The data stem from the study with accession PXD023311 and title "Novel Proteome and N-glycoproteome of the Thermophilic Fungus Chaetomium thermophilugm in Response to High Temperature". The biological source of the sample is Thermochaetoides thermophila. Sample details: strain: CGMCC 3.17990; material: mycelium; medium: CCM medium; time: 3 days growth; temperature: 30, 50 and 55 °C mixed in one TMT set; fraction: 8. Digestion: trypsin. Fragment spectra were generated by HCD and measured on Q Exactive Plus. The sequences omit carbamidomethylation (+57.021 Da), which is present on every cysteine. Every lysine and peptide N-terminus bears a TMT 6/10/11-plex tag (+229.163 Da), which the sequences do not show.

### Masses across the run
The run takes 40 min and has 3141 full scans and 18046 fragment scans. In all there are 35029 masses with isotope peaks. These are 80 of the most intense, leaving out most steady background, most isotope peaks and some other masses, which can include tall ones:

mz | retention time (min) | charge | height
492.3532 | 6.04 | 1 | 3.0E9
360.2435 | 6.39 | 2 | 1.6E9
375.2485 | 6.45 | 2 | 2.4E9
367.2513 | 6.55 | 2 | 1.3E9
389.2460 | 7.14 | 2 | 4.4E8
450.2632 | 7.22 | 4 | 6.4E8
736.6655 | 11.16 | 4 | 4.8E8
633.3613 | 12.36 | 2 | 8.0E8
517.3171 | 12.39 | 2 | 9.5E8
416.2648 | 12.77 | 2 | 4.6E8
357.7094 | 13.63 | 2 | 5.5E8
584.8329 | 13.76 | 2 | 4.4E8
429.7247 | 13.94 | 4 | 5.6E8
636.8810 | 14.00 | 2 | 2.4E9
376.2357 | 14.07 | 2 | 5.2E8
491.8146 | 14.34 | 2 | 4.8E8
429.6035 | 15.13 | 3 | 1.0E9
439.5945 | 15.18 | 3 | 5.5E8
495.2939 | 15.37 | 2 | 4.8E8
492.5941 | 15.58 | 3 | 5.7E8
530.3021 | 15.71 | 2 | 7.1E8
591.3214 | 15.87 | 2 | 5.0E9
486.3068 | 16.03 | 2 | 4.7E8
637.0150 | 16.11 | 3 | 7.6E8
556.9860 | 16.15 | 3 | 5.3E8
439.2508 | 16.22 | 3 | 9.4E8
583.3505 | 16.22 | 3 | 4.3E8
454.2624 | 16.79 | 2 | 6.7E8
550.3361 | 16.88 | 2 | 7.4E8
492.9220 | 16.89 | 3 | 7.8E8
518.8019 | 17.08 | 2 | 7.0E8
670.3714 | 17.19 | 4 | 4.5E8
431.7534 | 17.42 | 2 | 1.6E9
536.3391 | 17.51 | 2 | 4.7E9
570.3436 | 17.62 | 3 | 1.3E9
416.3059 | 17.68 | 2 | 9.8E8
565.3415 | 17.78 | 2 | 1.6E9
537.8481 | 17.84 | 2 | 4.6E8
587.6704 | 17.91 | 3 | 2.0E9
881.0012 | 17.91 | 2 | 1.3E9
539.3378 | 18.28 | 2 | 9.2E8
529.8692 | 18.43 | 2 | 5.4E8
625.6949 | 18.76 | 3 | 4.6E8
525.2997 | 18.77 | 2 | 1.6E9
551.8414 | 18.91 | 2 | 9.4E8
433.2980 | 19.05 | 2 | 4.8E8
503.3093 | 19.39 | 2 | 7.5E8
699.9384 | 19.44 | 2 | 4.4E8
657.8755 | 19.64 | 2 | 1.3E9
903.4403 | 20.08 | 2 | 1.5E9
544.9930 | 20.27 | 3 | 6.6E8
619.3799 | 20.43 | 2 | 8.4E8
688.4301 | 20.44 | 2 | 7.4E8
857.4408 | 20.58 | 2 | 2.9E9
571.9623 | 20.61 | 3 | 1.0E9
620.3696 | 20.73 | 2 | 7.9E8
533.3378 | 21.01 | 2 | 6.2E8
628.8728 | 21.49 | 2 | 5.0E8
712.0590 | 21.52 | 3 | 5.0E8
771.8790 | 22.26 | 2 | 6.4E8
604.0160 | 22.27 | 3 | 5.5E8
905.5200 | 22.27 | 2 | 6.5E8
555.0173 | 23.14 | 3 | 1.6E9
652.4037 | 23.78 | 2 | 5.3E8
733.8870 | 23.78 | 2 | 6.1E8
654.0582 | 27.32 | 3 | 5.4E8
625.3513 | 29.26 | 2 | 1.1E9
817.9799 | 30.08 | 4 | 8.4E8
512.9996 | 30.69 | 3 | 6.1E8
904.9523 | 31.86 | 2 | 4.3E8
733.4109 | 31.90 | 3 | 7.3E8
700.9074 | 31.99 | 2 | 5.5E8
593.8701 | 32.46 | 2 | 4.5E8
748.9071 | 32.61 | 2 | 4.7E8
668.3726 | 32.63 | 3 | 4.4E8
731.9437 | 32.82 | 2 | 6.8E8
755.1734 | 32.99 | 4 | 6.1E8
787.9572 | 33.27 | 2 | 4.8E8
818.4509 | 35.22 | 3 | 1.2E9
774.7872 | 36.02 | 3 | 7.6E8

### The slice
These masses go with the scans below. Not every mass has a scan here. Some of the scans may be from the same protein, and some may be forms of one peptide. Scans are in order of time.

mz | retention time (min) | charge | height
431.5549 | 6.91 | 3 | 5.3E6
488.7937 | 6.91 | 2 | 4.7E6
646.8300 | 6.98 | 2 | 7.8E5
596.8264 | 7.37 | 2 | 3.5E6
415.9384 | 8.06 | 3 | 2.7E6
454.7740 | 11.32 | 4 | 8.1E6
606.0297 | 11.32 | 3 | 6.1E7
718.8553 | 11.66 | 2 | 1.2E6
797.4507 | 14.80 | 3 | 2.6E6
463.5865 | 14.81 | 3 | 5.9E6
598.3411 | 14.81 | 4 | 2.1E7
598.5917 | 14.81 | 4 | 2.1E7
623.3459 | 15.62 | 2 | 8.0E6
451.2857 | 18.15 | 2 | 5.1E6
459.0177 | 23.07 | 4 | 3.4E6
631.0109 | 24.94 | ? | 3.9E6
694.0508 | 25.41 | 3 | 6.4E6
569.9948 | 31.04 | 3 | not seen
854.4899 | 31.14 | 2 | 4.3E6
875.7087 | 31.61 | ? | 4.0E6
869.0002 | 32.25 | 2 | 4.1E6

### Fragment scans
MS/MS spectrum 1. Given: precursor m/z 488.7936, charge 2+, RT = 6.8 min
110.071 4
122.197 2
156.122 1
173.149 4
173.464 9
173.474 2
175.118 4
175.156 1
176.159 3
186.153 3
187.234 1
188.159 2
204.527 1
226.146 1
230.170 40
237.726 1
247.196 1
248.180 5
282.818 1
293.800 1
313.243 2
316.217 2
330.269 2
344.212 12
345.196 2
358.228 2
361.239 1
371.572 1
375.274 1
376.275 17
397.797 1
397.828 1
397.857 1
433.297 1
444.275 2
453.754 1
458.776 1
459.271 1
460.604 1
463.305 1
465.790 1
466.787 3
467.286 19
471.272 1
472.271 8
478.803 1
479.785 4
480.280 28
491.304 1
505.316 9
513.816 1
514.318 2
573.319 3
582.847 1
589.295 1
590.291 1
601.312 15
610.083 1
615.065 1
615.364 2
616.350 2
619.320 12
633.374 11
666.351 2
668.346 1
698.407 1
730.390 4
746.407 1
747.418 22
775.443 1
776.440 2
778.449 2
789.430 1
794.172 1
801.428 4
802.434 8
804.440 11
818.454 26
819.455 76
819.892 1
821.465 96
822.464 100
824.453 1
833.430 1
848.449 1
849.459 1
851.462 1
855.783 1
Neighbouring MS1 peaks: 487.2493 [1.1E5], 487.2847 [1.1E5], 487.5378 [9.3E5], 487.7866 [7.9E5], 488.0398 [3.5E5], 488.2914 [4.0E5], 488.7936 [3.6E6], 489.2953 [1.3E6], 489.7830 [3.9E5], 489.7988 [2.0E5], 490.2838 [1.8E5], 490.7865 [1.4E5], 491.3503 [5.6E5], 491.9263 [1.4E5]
Interpreted peaks: -
Call: no reliable match

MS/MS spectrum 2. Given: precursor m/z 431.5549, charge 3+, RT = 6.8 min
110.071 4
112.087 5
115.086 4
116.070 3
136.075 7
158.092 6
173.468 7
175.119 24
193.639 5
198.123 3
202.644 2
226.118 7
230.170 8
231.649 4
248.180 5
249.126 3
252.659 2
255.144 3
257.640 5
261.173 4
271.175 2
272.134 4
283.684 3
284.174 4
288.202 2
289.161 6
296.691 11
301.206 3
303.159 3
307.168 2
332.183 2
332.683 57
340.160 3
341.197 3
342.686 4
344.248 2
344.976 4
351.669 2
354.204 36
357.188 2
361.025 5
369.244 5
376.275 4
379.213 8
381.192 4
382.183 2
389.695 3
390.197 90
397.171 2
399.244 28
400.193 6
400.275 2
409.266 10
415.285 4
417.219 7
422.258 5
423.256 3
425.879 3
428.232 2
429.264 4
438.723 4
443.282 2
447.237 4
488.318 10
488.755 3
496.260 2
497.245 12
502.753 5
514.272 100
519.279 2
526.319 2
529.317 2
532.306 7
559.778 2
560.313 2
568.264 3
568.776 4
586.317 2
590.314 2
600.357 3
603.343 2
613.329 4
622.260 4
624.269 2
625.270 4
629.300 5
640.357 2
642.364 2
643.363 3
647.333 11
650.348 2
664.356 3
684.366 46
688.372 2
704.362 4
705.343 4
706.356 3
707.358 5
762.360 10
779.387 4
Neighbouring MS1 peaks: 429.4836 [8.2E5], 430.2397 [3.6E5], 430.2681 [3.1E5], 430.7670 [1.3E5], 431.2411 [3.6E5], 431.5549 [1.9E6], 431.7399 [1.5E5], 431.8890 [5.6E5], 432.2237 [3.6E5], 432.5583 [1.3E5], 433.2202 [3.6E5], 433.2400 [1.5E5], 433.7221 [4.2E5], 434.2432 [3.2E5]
Interpreted peaks:
mz,ion
175.119,y1 +R
289.161,y2 +N
417.219,y3 +Q
514.272,y4 +P
257.640,y4²⁺
629.300,y5 +D
193.639,b1²⁺ +R
664.356,b3 +YD
332.683,b3²⁺
779.387,b4 +D
390.197,b4²⁺
438.723,b5²⁺ +P
502.753,b6²⁺ +Q
559.778,b7²⁺ +N
158.092,y1-NH3
272.134,y2-NH3
400.193,y3-NH3
496.260,y4-H2O
497.245,y4-NH3
249.126,y4-NH3²⁺
532.306,b2-NH3
647.333,b3-NH3
762.360,b4-NH3
381.192,b4-H2O²⁺
425.879,prec-NH3³⁺
198.123,internal PQ-CO
226.118,internal PQ
340.160,internal PQN
112.087,R-NH3 immonium
136.075,Y immonium
230.170,intact tag
Call: RYDDPQNR
Confidence in the match: 0.99
Close rivals: none in contention

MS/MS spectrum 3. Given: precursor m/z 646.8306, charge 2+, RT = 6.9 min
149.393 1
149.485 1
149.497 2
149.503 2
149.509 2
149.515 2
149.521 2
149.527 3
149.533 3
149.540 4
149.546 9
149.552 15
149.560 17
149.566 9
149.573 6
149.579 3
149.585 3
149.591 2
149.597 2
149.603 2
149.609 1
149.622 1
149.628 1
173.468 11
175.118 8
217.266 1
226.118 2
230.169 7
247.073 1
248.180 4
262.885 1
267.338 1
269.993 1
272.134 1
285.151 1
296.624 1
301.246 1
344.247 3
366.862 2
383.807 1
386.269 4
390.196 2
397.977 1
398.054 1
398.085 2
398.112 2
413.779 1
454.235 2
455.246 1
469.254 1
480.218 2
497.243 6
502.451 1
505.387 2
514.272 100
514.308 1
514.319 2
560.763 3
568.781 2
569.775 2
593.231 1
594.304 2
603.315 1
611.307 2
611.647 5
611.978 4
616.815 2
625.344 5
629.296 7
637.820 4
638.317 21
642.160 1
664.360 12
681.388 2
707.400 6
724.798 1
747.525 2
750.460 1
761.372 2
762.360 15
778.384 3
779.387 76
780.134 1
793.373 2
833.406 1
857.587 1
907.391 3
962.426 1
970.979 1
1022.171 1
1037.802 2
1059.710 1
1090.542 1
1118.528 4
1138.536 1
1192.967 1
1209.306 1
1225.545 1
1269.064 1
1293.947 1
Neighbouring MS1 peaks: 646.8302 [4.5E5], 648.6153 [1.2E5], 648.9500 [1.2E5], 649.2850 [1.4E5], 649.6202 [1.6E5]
Same neutral mass as scan 2, in a different charge state and at about the same time. The peaks in common include that scan's b3, b4, b4²⁺, y1, y4 and y5.
Interpreted peaks:
mz,ion
175.118,y1 +R
514.272,y4 +PQN
629.296,y5 +D
907.391,y7 +YD
386.269,b1 +R
664.360,b3 +YD
779.387,b4 +D
390.196,b4²⁺
1118.528,b7 +PQN
272.134,y2-NH3
497.243,y4-NH3
761.372,b4-H2O
762.360,b4-NH3
1090.542,a7
637.820,prec-H2O²⁺
638.317,prec-NH3²⁺
226.118,internal PQ
230.169,intact tag
Call: RYDDPQNR
Confidence in the match: 0.75
Close rivals: another sequence or form (confidence 0.25)

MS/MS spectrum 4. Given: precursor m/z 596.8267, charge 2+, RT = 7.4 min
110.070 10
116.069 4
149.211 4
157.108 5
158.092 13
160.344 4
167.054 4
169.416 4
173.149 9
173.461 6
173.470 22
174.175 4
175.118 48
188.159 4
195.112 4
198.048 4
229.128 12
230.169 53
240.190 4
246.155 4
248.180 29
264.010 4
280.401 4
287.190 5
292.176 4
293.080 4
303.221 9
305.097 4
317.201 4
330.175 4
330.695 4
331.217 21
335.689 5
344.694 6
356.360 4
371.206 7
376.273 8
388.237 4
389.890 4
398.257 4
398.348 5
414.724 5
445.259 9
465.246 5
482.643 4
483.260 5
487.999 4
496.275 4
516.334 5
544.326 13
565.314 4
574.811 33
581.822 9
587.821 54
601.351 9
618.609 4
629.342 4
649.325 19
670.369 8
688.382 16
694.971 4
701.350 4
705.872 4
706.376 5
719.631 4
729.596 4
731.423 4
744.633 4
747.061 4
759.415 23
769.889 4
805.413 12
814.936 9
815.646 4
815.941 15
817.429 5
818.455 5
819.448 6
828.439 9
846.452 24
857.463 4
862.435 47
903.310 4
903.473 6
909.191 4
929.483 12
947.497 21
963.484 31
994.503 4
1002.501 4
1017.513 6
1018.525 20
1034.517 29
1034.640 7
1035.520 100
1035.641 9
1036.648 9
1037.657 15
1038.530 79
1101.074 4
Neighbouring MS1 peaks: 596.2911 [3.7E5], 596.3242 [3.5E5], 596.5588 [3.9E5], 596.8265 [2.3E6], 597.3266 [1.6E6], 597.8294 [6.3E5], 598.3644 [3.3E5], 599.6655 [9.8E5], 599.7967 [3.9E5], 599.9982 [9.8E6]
Interpreted peaks:
mz,ion
175.118,y1 +R
246.155,y2 +A
649.325,y7
805.413,y9 +GV
862.435,y10 +G
331.217,b1 +T
388.237,b2 +G
445.259,b3 +G
544.326,b4 +V
601.351,b5 +G
688.382,b6 +S
759.415,b7 +A
846.452,b8 +S
947.497,b9 +T
1018.525,b10 +A
157.108,y1-H2O
158.092,y1-NH3
229.128,y2-NH3
330.175,y3-NH3
670.369,b6-H2O
828.439,b8-H2O
929.483,b9-H2O
303.221,a1
516.334,a4
731.423,a7
818.455,a8
587.821,prec-H2O²⁺
230.169,intact tag
Call: TGGVGSASTAR
Confidence in the match: 0.99
Close rivals: none in contention

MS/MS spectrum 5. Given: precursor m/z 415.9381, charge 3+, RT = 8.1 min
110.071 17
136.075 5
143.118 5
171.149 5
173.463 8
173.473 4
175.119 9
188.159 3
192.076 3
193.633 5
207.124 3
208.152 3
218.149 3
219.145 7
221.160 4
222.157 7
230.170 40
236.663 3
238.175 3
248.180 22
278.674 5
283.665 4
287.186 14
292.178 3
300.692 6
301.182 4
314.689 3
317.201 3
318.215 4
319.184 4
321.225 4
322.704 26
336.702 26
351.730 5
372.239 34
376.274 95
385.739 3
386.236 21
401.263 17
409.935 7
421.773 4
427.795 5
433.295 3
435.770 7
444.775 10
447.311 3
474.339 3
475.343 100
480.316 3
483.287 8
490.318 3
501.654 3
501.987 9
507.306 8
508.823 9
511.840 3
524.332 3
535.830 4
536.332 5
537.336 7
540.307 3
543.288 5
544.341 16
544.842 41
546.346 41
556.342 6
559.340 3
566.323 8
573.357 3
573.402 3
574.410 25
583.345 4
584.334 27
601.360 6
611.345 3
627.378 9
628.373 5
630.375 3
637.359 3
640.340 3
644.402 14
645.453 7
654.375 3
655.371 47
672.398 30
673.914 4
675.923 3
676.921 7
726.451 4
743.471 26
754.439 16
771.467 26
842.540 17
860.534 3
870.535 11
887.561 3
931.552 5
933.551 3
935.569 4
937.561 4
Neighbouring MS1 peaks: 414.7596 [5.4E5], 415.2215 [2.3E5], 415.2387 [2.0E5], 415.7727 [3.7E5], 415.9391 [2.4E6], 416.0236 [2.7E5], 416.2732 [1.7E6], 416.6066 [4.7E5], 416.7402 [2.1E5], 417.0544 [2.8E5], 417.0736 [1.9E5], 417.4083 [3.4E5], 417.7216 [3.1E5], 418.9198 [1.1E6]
Interpreted peaks:
mz,ion
376.274,y1 +K
475.343,y2 +V
238.175,y2²⁺
574.410,y3 +V
645.453,y4 +A
860.534,y7 +GGT
601.360,b4
301.182,b4²⁺
672.398,b5 +A
336.702,b5²⁺
771.467,b6 +V
386.236,b6²⁺
870.535,b7 +V
435.770,b7²⁺
483.287,b3-NH3
583.345,b4-H2O
584.334,b4-NH3
292.178,b4-H2O²⁺
655.371,b5-NH3
754.439,b6-NH3
644.402,a5
743.471,a6
842.540,a7
409.935,prec-H2O³⁺
230.170,intact tag
Call: RGGTAVVK
Confidence in the match: 0.98
Close rivals: none in contention

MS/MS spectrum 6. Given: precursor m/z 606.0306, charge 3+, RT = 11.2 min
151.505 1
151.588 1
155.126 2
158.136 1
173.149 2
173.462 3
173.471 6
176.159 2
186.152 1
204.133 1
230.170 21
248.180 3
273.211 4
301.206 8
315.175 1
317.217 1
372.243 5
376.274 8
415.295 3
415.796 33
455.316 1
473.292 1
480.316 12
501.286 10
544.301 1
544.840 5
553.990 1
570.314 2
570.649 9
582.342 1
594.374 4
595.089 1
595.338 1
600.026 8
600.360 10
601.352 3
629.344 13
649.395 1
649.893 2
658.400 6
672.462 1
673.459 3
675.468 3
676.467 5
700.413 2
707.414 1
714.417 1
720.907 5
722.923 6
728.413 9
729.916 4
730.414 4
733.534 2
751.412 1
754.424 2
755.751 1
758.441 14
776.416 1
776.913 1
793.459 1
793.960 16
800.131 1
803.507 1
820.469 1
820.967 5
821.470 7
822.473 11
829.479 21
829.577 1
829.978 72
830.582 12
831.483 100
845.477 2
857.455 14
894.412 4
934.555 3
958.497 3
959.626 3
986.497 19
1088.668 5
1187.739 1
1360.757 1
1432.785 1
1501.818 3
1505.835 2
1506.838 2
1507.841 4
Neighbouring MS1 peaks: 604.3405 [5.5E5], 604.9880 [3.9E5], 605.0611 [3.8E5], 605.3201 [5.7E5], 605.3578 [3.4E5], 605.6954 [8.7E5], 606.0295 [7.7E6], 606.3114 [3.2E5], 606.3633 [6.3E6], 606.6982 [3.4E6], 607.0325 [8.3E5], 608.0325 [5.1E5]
Interpreted peaks:
mz,ion
376.274,y1 +K
733.534,y2 +K
830.582,y3 +P
415.796,y3²⁺
959.626,y4 +E
480.316,y4²⁺
1088.668,y5 +E
544.840,y5²⁺
1187.739,y6 +V
594.374,y6²⁺
658.400,y7²⁺ +Q
722.923,y8²⁺ +E
758.441,y9²⁺ +A
301.206,b1 +A
372.243,b2 +A
501.286,b3 +E
629.344,b4 +Q
728.413,b5 +V
857.455,b6 +E
986.497,b7 +E
720.907,b9²⁺ +PK
649.395,y7-H2O²⁺
649.893,y7-NH3²⁺
273.211,a1
473.292,a3
601.352,a4
700.413,a5
958.497,a7
600.026,prec-H2O³⁺
600.360,prec-NH3³⁺
230.170,intact tag
Call: AAEQVEEPKK
Confidence in the match: 0.99
Close rivals: none in contention

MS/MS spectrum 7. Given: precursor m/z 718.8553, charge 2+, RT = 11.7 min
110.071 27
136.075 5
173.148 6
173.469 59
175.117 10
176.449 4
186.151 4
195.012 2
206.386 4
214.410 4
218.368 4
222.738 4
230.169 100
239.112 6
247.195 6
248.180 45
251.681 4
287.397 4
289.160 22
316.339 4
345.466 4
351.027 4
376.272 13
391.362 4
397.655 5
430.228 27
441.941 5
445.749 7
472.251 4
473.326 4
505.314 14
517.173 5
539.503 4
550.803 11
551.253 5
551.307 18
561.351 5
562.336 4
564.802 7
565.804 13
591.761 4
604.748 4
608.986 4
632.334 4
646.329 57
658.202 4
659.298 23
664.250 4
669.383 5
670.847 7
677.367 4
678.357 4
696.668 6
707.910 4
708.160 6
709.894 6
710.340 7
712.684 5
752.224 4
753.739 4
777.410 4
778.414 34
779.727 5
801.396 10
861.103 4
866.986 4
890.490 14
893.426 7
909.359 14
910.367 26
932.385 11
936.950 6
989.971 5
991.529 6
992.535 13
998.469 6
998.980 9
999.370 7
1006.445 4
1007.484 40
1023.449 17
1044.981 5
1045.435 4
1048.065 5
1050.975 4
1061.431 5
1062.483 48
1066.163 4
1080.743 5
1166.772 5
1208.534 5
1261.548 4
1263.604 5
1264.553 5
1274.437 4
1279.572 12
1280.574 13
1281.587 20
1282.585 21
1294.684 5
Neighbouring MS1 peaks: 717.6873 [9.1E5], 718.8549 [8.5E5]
Interpreted peaks: -
Call: none found

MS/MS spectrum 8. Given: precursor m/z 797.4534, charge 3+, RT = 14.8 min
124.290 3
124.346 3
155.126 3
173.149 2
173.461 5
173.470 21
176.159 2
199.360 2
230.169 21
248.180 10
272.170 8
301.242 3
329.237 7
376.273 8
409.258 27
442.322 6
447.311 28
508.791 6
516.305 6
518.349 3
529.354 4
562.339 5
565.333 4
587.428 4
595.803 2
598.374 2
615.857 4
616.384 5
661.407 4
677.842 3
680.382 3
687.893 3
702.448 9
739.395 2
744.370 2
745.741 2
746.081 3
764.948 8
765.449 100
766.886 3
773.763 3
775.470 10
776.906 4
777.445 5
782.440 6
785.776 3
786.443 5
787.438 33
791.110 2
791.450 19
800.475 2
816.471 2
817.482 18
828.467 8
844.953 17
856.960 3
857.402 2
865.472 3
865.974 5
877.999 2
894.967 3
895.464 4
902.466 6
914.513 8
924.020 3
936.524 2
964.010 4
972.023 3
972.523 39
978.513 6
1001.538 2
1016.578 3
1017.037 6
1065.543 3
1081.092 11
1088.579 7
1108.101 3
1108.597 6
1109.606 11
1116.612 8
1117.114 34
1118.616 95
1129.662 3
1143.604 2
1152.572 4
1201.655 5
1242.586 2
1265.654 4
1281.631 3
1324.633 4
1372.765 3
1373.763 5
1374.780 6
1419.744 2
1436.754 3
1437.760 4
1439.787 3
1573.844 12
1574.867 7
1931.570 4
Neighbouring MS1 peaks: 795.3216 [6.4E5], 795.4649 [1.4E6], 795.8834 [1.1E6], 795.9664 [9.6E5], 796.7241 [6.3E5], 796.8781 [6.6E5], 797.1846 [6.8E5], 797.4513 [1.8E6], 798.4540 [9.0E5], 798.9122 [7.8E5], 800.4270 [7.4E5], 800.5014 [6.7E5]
Interpreted peaks:
mz,ion
376.273,y1 +K
447.311,y2 +A
562.339,y3 +D
661.407,y4 +V
409.258,y5²⁺ +R
516.305,y7²⁺ +VD
1374.780,y10 +ITE
687.893,y10²⁺
844.953,y13²⁺ +DAQ
902.466,y14²⁺ +D
587.428,b1 +K
702.448,b2 +D
817.482,b3 +D
1016.578,b5 +AQ
508.791,b5²⁺
1129.662,b6 +I
565.333,b6²⁺
615.857,b7²⁺ +T
680.382,b8²⁺ +E
1573.844,b10 +VD
865.472,b11²⁺ +R
972.523,b13²⁺ +VD
800.475,y5-NH3
914.513,y6-H2O
1143.604,y8-NH3
856.960,b11-NH3²⁺
964.010,b13-NH3²⁺
791.450,prec-H2O³⁺
230.169,intact tag
865.974,b11²⁺+i
Call: KDDAQITEVDRVDAK
Confidence in the match: 0.99
Close rivals: none in contention

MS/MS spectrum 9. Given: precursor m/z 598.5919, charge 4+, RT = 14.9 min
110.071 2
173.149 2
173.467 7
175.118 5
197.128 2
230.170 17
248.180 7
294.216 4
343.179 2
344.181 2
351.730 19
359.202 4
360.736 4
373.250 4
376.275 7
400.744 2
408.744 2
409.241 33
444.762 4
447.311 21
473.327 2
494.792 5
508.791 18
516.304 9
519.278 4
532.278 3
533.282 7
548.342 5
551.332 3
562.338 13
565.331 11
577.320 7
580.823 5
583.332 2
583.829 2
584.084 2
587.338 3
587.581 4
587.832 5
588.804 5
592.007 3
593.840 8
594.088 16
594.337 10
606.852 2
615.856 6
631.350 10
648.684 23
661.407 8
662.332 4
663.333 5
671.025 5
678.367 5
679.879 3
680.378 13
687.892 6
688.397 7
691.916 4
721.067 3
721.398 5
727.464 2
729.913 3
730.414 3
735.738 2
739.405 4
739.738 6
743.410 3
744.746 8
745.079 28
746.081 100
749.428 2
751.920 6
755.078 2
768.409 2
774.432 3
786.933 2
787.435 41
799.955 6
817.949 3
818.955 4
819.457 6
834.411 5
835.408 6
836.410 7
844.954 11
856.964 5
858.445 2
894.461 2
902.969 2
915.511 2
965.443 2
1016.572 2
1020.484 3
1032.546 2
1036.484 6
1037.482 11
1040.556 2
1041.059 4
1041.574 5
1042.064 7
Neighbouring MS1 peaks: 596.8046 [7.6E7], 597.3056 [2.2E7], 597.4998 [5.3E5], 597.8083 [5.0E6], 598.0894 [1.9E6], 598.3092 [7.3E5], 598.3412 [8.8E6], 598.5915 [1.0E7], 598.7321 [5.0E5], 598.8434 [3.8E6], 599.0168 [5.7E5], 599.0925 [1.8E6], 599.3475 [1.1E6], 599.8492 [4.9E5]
Interpreted peaks:
mz,ion
376.275,y1 +K
447.311,y2 +A
562.338,y3 +D
661.407,y4 +V
516.304,y7²⁺ +VDR
580.823,y8²⁺ +E
631.350,y9²⁺ +T
687.892,y10²⁺ +I
751.920,y11²⁺ +Q
844.954,y13²⁺ +DA
294.216,b1²⁺ +K
351.730,b2²⁺ +D
409.241,b3²⁺ +D
444.762,b4²⁺ +A
1016.572,b5 +Q
508.791,b5²⁺
565.331,b6²⁺ +I
615.856,b7²⁺ +T
680.378,b8²⁺ +E
729.913,b9²⁺ +V
577.320,b11³⁺ +DR
648.684,b13³⁺ +VD
400.744,y5-NH3²⁺
915.511,y6-NH3
743.410,y11-NH3²⁺
606.852,b7-H2O²⁺
721.398,b9-NH3²⁺
856.964,b11-NH3²⁺
593.840,prec-H2O⁴⁺
594.088,prec-NH3⁴⁺
344.181,internal ITE
230.170,intact tag
594.337,prec-NH3⁴⁺+i
688.397,y10²⁺+i
730.414,b9²⁺+i
Call: KDDAQITEVDRVDAK selected as M+1
Confidence in the match: 0.99
Close rivals: none in contention

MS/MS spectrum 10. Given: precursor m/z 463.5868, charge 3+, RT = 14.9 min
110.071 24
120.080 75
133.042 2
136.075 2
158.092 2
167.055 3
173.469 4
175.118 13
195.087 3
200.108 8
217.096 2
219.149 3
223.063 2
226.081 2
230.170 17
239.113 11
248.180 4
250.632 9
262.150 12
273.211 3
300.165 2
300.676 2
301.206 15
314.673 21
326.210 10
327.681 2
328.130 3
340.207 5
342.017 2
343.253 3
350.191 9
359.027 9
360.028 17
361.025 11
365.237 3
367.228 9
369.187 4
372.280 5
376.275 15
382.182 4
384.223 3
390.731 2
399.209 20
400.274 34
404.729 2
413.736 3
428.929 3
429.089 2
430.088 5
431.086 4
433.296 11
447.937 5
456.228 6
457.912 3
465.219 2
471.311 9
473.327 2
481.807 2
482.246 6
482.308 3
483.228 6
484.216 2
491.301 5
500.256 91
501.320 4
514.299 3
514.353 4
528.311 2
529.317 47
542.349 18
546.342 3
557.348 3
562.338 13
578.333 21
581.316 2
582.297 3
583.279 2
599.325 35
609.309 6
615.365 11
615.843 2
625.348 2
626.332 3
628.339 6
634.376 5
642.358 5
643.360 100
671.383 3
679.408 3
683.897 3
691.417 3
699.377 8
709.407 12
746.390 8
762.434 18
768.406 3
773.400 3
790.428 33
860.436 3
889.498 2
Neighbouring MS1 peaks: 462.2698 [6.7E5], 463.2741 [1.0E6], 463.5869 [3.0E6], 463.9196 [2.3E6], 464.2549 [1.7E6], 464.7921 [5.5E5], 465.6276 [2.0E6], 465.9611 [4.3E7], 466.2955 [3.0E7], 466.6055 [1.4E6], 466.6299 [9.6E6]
Interpreted peaks:
mz,ion
175.118,y1 +R
262.150,y2 +S
399.209,y3 +H
200.108,y3²⁺
500.256,y4 +T
250.632,y4²⁺
599.325,y5 +V
300.165,y5²⁺
746.390,y6 +F
860.436,y7 +N
301.206,b1 +A
400.274,b2 +V
529.317,b3 +E
643.360,b4 +N
790.428,b5 +F
889.498,b6 +V
158.092,y1-NH3
382.182,y3-NH3
482.246,y4-H2O
483.228,y4-NH3
581.316,y5-H2O
582.297,y5-NH3
625.348,b4-H2O
626.332,b4-NH3
773.400,b5-NH3
273.211,a1
372.280,a2
501.320,a3
615.365,a4
762.434,a5
457.912,prec-NH3³⁺
239.113,internal TH
110.071,H immonium
120.080,F immonium
230.170,intact tag
Call: AVENFVTHSR
Confidence in the match: 0.99
Close rivals: none in contention
Another precursor seems to contribute: HFNALSDK (3+), giving y1 376.275, y2 491.301, b2 514.299, y3 578.333, b3 628.339, y4 691.417, b4 699.377

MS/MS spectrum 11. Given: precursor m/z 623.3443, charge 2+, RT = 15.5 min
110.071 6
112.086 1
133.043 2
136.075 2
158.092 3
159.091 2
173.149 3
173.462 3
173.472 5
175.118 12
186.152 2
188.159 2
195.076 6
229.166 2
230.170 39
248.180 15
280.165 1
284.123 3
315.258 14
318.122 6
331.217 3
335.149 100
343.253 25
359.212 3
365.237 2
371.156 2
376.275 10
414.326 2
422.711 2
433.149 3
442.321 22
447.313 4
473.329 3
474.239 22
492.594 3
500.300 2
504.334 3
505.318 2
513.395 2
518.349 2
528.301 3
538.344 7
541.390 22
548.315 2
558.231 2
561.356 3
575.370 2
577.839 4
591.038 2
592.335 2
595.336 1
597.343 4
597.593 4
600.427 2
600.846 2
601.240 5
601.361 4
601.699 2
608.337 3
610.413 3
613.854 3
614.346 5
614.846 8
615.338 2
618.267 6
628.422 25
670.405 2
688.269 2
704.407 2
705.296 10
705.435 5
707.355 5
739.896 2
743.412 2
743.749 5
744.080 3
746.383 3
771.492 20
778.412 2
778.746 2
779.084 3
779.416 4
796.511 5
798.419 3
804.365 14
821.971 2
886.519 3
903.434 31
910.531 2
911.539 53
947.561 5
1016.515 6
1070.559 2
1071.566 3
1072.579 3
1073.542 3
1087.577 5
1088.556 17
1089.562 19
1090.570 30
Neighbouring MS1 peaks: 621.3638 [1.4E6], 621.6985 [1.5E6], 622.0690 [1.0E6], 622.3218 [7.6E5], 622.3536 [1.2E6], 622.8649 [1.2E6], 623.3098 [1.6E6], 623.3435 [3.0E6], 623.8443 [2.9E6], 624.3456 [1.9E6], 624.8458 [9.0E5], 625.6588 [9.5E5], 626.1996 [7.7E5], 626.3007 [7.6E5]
Interpreted peaks:
mz,ion
175.118,y1 +R
335.149,y2 +C
618.267,y5 +PAD
705.296,y6 +S
804.365,y7 +V
903.434,y8 +V
343.253,b1 +I
442.321,b2 +V
541.390,b3 +V
628.422,b4 +S
796.511,b6 +PA
911.539,b7 +D
1071.566,b8 +C
158.092,y1-NH3
318.122,y2-NH3
433.149,y3-NH3
601.240,y5-NH3
688.269,y6-NH3
610.413,b4-H2O
315.258,a1
414.326,a2
513.395,a3
600.427,a4
284.123,internal PAD
371.156,internal SPAD
112.086,R-NH3 immonium
133.043,C(cam) immonium
230.170,intact tag
1072.579,b8+i
Call: IVVSPADCR
Confidence in the match: 0.99
Close rivals: none in contention

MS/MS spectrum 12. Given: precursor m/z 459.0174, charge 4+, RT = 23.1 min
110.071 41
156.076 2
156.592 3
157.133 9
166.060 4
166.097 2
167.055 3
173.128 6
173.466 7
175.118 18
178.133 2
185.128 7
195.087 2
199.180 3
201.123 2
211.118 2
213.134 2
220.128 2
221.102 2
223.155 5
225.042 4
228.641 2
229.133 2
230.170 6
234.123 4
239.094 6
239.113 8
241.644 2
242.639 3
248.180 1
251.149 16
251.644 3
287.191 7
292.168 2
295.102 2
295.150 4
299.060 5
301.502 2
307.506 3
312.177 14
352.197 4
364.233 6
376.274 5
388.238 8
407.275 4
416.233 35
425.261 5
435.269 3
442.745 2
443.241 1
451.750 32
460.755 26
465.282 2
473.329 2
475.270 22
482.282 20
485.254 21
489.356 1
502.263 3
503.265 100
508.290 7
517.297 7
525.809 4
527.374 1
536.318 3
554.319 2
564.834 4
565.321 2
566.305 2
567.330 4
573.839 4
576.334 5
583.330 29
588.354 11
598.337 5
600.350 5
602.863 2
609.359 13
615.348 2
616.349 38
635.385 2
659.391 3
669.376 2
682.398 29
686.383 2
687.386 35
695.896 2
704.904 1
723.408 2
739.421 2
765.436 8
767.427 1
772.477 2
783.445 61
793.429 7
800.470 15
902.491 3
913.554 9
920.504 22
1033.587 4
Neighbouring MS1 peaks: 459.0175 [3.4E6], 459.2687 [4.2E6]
Interpreted peaks:
mz,ion
175.118,y1 +R
312.177,y2 +H
156.592,y2²⁺
425.261,y3 +L
213.134,y3²⁺
482.282,y4 +G
241.644,y4²⁺
583.330,y5 +T
292.168,y5²⁺
682.398,y6 +V
783.445,y7 +T
920.504,y8 +H
460.755,y8²⁺
307.506,y8³⁺
1033.587,y9 +L
517.297,y9²⁺
573.839,y10²⁺ +L
609.359,y11²⁺ +A
287.191,b1 +G
416.233,b2 +E
503.265,b3 +S
616.349,b4 +L
687.386,b5 +A
800.470,b6 +L
913.554,b7 +L
525.809,b8²⁺ +H
576.334,b9²⁺ +T
704.904,b12²⁺ +VTG
295.150,y2-NH3
565.321,y5-H2O
566.305,y5-NH3
765.436,y7-H2O
902.491,y8-H2O
451.750,y8-H2O²⁺
508.290,y9-H2O²⁺
564.834,y10-H2O²⁺
600.350,y11-H2O²⁺
485.254,b3-H2O
598.337,b4-H2O
669.376,b5-H2O
567.330,b9-H2O²⁺
695.896,b12-H2O²⁺
388.238,a2
475.270,a3
588.354,a4
659.391,a5
772.477,a6
157.133,internal LA-CO
173.128,internal SL-CO
185.128,internal LA
201.123,internal SL
211.118,internal HT-CO
221.102,internal HT-H2O
223.155,internal LH-CO
239.113,internal HT
251.149,internal LH
352.197,internal LHT
364.233,internal LLH
435.269,internal ALLH
465.282,internal LLHT
110.071,H immonium
230.170,intact tag
Call: GESLALLHTVTGLHR
Confidence in the match: 0.99
Close rivals: none in contention

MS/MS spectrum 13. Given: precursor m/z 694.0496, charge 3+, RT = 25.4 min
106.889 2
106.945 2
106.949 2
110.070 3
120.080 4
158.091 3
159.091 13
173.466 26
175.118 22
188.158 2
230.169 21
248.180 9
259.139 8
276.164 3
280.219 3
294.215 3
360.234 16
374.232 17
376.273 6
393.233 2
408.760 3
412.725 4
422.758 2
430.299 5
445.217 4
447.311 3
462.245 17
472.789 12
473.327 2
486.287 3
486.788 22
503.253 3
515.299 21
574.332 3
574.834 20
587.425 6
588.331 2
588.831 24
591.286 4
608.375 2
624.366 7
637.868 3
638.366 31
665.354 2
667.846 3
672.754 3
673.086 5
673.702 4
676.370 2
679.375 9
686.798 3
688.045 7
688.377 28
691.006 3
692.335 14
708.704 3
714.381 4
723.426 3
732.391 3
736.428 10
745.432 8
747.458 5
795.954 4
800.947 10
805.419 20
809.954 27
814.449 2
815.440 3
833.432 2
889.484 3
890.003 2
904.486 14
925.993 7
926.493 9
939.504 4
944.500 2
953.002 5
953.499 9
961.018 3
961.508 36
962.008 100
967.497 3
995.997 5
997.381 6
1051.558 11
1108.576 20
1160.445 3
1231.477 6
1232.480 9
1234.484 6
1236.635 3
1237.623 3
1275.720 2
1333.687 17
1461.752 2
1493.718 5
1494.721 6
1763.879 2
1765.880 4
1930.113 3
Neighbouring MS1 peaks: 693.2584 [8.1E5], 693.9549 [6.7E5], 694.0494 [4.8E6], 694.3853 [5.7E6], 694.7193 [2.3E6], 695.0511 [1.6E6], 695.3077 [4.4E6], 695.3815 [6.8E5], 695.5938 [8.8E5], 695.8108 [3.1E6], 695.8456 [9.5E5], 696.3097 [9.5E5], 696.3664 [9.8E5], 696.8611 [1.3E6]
Interpreted peaks:
mz,ion
175.118,y1 +R
276.164,y2 +T
462.245,y3 +W
591.286,y4 +E
692.335,y5 +T
805.419,y6 +L
904.486,y7 +V
1051.558,y8 +F
1108.576,y9 +G
1236.635,y10 +Q
1333.687,y11 +P
1493.718,y12 +C
587.425,b1 +K
294.215,b1²⁺
747.458,b2 +C
374.232,b2²⁺
422.758,b3²⁺ +P
486.788,b4²⁺ +Q
515.299,b5²⁺ +G
588.831,b6²⁺ +F
1275.720,b7 +V
638.366,b7²⁺
745.432,b9²⁺ +LT
809.954,b10²⁺ +E
158.091,y1-NH3
259.139,y2-NH3
445.217,y3-NH3
736.428,b9-H2O²⁺
800.947,b10-H2O²⁺
688.045,prec-H2O³⁺
688.377,prec-NH3³⁺
120.080,F immonium
159.091,W immonium
230.169,intact tag
1494.721,y12+i
Call: KCPQGFVLTEWTR
Confidence in the match: 0.99
Close rivals: none in contention

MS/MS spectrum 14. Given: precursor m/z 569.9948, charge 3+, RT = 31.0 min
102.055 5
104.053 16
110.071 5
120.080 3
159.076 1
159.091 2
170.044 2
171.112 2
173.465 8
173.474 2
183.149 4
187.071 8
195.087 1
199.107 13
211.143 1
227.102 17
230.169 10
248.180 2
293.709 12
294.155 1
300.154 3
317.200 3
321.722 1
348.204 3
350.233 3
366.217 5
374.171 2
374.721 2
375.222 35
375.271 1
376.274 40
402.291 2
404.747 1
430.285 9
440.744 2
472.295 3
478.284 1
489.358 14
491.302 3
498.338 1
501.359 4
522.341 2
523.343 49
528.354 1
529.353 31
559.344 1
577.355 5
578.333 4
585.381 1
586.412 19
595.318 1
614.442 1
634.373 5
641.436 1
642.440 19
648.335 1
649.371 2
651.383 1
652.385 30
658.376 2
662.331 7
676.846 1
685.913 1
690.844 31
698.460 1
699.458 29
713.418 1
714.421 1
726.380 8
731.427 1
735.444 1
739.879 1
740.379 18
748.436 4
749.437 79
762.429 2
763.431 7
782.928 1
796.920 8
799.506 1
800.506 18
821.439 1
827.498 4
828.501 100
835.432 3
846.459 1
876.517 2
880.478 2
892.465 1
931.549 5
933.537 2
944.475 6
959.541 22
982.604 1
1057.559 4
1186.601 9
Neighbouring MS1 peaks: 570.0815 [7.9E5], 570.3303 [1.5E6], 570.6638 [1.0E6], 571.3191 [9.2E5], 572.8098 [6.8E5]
Interpreted peaks:
mz,ion
376.274,y1 +K
523.343,y2 +F
652.385,y3 +E
749.437,y4 +P
375.222,y4²⁺
880.478,y5 +M
440.744,y5²⁺
317.200,b1 +S
430.285,b2 +L
529.353,b3 +V
642.440,b4 +L
699.458,b5 +G
828.501,b6 +E
959.541,b7 +M
634.373,y3-H2O
731.427,y4-H2O
366.217,y4-H2O²⁺
402.291,a2
501.359,a3
614.442,a4
800.506,a6
931.549,a7
159.076,internal GE-CO
171.112,internal LG
187.071,internal GE
199.107,internal PE-CO
227.102,internal PE
300.154,internal LGE
374.171,internal PEF
102.055,E immonium
104.053,M immonium
120.080,F immonium
230.169,intact tag
Call: SLVLGEMPEFK
Confidence in the match: 0.99
Close rivals: none in contention
Another precursor seems to contribute: ELIEDDIEHGVLVPLK (4+), giving b2 472.295, y2 489.358, b3 585.381, y3 586.412, b4 714.421, b6 944.475, b7 1057.559, b8 1186.601

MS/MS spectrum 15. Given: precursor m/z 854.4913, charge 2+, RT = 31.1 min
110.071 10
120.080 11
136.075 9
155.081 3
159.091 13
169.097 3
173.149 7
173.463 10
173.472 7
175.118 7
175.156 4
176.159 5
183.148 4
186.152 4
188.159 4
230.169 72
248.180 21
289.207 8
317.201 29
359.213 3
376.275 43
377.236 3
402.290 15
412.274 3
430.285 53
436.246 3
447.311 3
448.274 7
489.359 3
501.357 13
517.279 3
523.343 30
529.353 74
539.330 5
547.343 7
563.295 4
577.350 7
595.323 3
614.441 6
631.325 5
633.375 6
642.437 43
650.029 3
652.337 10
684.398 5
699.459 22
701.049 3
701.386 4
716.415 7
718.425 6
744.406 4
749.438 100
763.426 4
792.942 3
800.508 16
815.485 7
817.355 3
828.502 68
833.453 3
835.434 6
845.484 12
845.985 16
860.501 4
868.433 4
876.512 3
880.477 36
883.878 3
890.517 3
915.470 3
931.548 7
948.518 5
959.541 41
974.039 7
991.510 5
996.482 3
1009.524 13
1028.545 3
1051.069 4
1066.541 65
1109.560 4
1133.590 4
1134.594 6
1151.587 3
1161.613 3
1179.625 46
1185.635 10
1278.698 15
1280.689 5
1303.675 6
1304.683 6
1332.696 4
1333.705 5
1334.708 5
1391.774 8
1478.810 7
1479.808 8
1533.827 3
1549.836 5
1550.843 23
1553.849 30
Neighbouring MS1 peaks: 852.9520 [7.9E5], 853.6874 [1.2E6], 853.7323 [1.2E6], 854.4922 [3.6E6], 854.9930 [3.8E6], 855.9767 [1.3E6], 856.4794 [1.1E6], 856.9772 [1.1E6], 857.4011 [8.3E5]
The same neutral mass as scan 14, at another charge and at about the same time. Recurring here: that scan's b4, b5, b6, b7, y1, y2, y4 and y5.
Interpreted peaks:
mz,ion
376.275,y1 +K
523.343,y2 +F
749.438,y4 +PE
880.477,y5 +M
1009.524,y6 +E
1066.541,y7 +G
1179.625,y8 +L
1278.698,y9 +V
1391.774,y10 +L
317.201,b1 +S
430.285,b2 +L
529.353,b3 +V
642.437,b4 +L
699.459,b5 +G
828.502,b6 +E
959.541,b7 +M
1185.635,b9 +PE
1332.696,b10 +F
991.510,y6-H2O
1161.613,y8-H2O
412.274,b2-H2O
289.207,a1
402.290,a2
501.357,a3
614.441,a4
800.508,a6
931.548,a7
845.484,prec-H2O²⁺
120.080,F immonium
230.169,intact tag
845.985,prec-H2O²⁺+i
1333.705,b10+i
1334.708,b10+2i
Call: SLVLGEMPEFK
Confidence in the match: 0.99
Close rivals: none in contention

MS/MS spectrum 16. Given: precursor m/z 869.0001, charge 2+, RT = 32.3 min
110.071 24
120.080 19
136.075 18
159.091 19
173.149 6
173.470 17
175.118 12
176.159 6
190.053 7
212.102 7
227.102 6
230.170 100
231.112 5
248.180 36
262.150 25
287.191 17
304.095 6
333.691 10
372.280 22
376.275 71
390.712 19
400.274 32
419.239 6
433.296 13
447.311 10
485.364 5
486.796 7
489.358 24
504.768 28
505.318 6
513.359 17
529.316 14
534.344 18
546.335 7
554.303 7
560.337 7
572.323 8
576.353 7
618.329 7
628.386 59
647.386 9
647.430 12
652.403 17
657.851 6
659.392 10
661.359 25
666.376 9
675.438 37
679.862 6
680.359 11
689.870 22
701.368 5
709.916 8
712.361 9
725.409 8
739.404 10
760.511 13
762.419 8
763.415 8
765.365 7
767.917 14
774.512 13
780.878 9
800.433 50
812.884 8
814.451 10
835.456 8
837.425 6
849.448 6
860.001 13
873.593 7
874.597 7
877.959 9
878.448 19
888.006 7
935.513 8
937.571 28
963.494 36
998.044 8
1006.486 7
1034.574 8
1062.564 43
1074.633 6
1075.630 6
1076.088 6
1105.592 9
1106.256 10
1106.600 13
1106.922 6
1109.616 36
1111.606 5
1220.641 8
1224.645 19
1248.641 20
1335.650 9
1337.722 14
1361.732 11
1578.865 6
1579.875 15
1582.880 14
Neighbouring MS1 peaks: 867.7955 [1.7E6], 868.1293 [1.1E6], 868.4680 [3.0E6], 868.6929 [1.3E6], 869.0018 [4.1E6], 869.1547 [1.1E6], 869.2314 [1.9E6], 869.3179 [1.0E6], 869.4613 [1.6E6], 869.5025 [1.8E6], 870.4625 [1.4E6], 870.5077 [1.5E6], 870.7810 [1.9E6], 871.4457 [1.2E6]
Interpreted peaks:
mz,ion
376.275,y1 +K
489.358,y2 +L
675.438,y3 +W
774.512,y4 +V
937.571,y5 +Y
1109.616,y7 +GD
1224.645,y8 +D
1337.722,y9 +I
287.191,b1 +G
400.274,b2 +I
513.359,b3 +I
628.386,b4 +D
800.433,b6 +GD
963.494,b7 +Y
1062.564,b8 +V
1248.641,b9 +W
1361.732,b10 +L
372.280,a2
485.364,a3
1034.574,a8
1220.641,a9
860.001,prec-H2O²⁺
136.075,Y immonium
159.091,W immonium
230.170,intact tag
Call: GIIDGDYVWLK
Confidence in the match: 0.99
Close rivals: none in contention

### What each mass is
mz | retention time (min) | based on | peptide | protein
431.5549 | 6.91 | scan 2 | RYDDPQNR | UBX domain-containing protein (G0SH90)
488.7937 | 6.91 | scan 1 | unknown | -
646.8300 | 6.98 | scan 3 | RYDDPQNR (uncertain) | UBX domain-containing protein (G0SH90), if the peptide is right
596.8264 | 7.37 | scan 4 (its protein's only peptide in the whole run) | TGGVGSASTAR | SPC34 (rests on one peptide)
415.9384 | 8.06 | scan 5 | RGGTAVVK | UBX domain-containing protein (G0SH90)
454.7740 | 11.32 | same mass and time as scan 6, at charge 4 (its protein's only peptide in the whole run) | AAEQVEEPKK | Putative high mobility group protein (G0SF24) (rests on one peptide)
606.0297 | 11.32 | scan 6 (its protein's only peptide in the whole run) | AAEQVEEPKK | Putative high mobility group protein (G0SF24) (rests on one peptide)
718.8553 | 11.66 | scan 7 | unknown | -
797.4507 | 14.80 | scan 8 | KDDAQITEVDRVDAK | PSD2
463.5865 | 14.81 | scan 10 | AVENFVTHSR | Peptidyl-prolyl cis-trans isomerase-like 1 (G0SES0)
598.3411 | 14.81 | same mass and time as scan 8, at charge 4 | KDDAQITEVDRVDAK | PSD2
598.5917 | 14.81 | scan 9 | KDDAQITEVDRVDAK selected as M+1 | PSD2
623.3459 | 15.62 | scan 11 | IVVSPADCR | PSD2
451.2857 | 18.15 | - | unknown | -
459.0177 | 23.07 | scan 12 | GESLALLHTVTGLHR | Peptidyl-prolyl cis-trans isomerase-like 1 (G0SES0)
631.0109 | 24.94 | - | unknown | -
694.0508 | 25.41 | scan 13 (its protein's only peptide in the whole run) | KCPQGFVLTEWTR | Urea transport protein (G0S112) (rests on one peptide)
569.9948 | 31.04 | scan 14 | SLVLGEMPEFK | UBX domain-containing protein (G0SH90)
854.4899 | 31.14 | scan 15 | SLVLGEMPEFK | UBX domain-containing protein (G0SH90)
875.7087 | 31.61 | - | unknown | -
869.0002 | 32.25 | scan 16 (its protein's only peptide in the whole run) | GIIDGDYVWLK | mRNA export factor MEX67 (G0SET4) (rests on one peptide)

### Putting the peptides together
- Scans 2, 5, 14 and 15: 3 peptides of UBX domain-containing protein (CTHT_0069140, G0SH90, Chaetomium thermophilum). These scans cover residues 194-201 and 347-365 of its 367 residues. Scan 3 may belong here too.
- Scans 8, 9 and 11: 2 peptides of Phosphatidylserine decarboxylase proenzyme 2 (PSD2, G0SDP0, Chaetomium thermophilum). These scans cover residues 863-871 and 1065-1079 of its 1113 residues.
- Scans 10 and 12: 2 peptides of Peptidyl-prolyl cis-trans isomerase-like 1 (CTHT_0059490, G0SES0, Chaetomium thermophilum). These scans cover residues 199-213 and 501-510 of its 630 residues.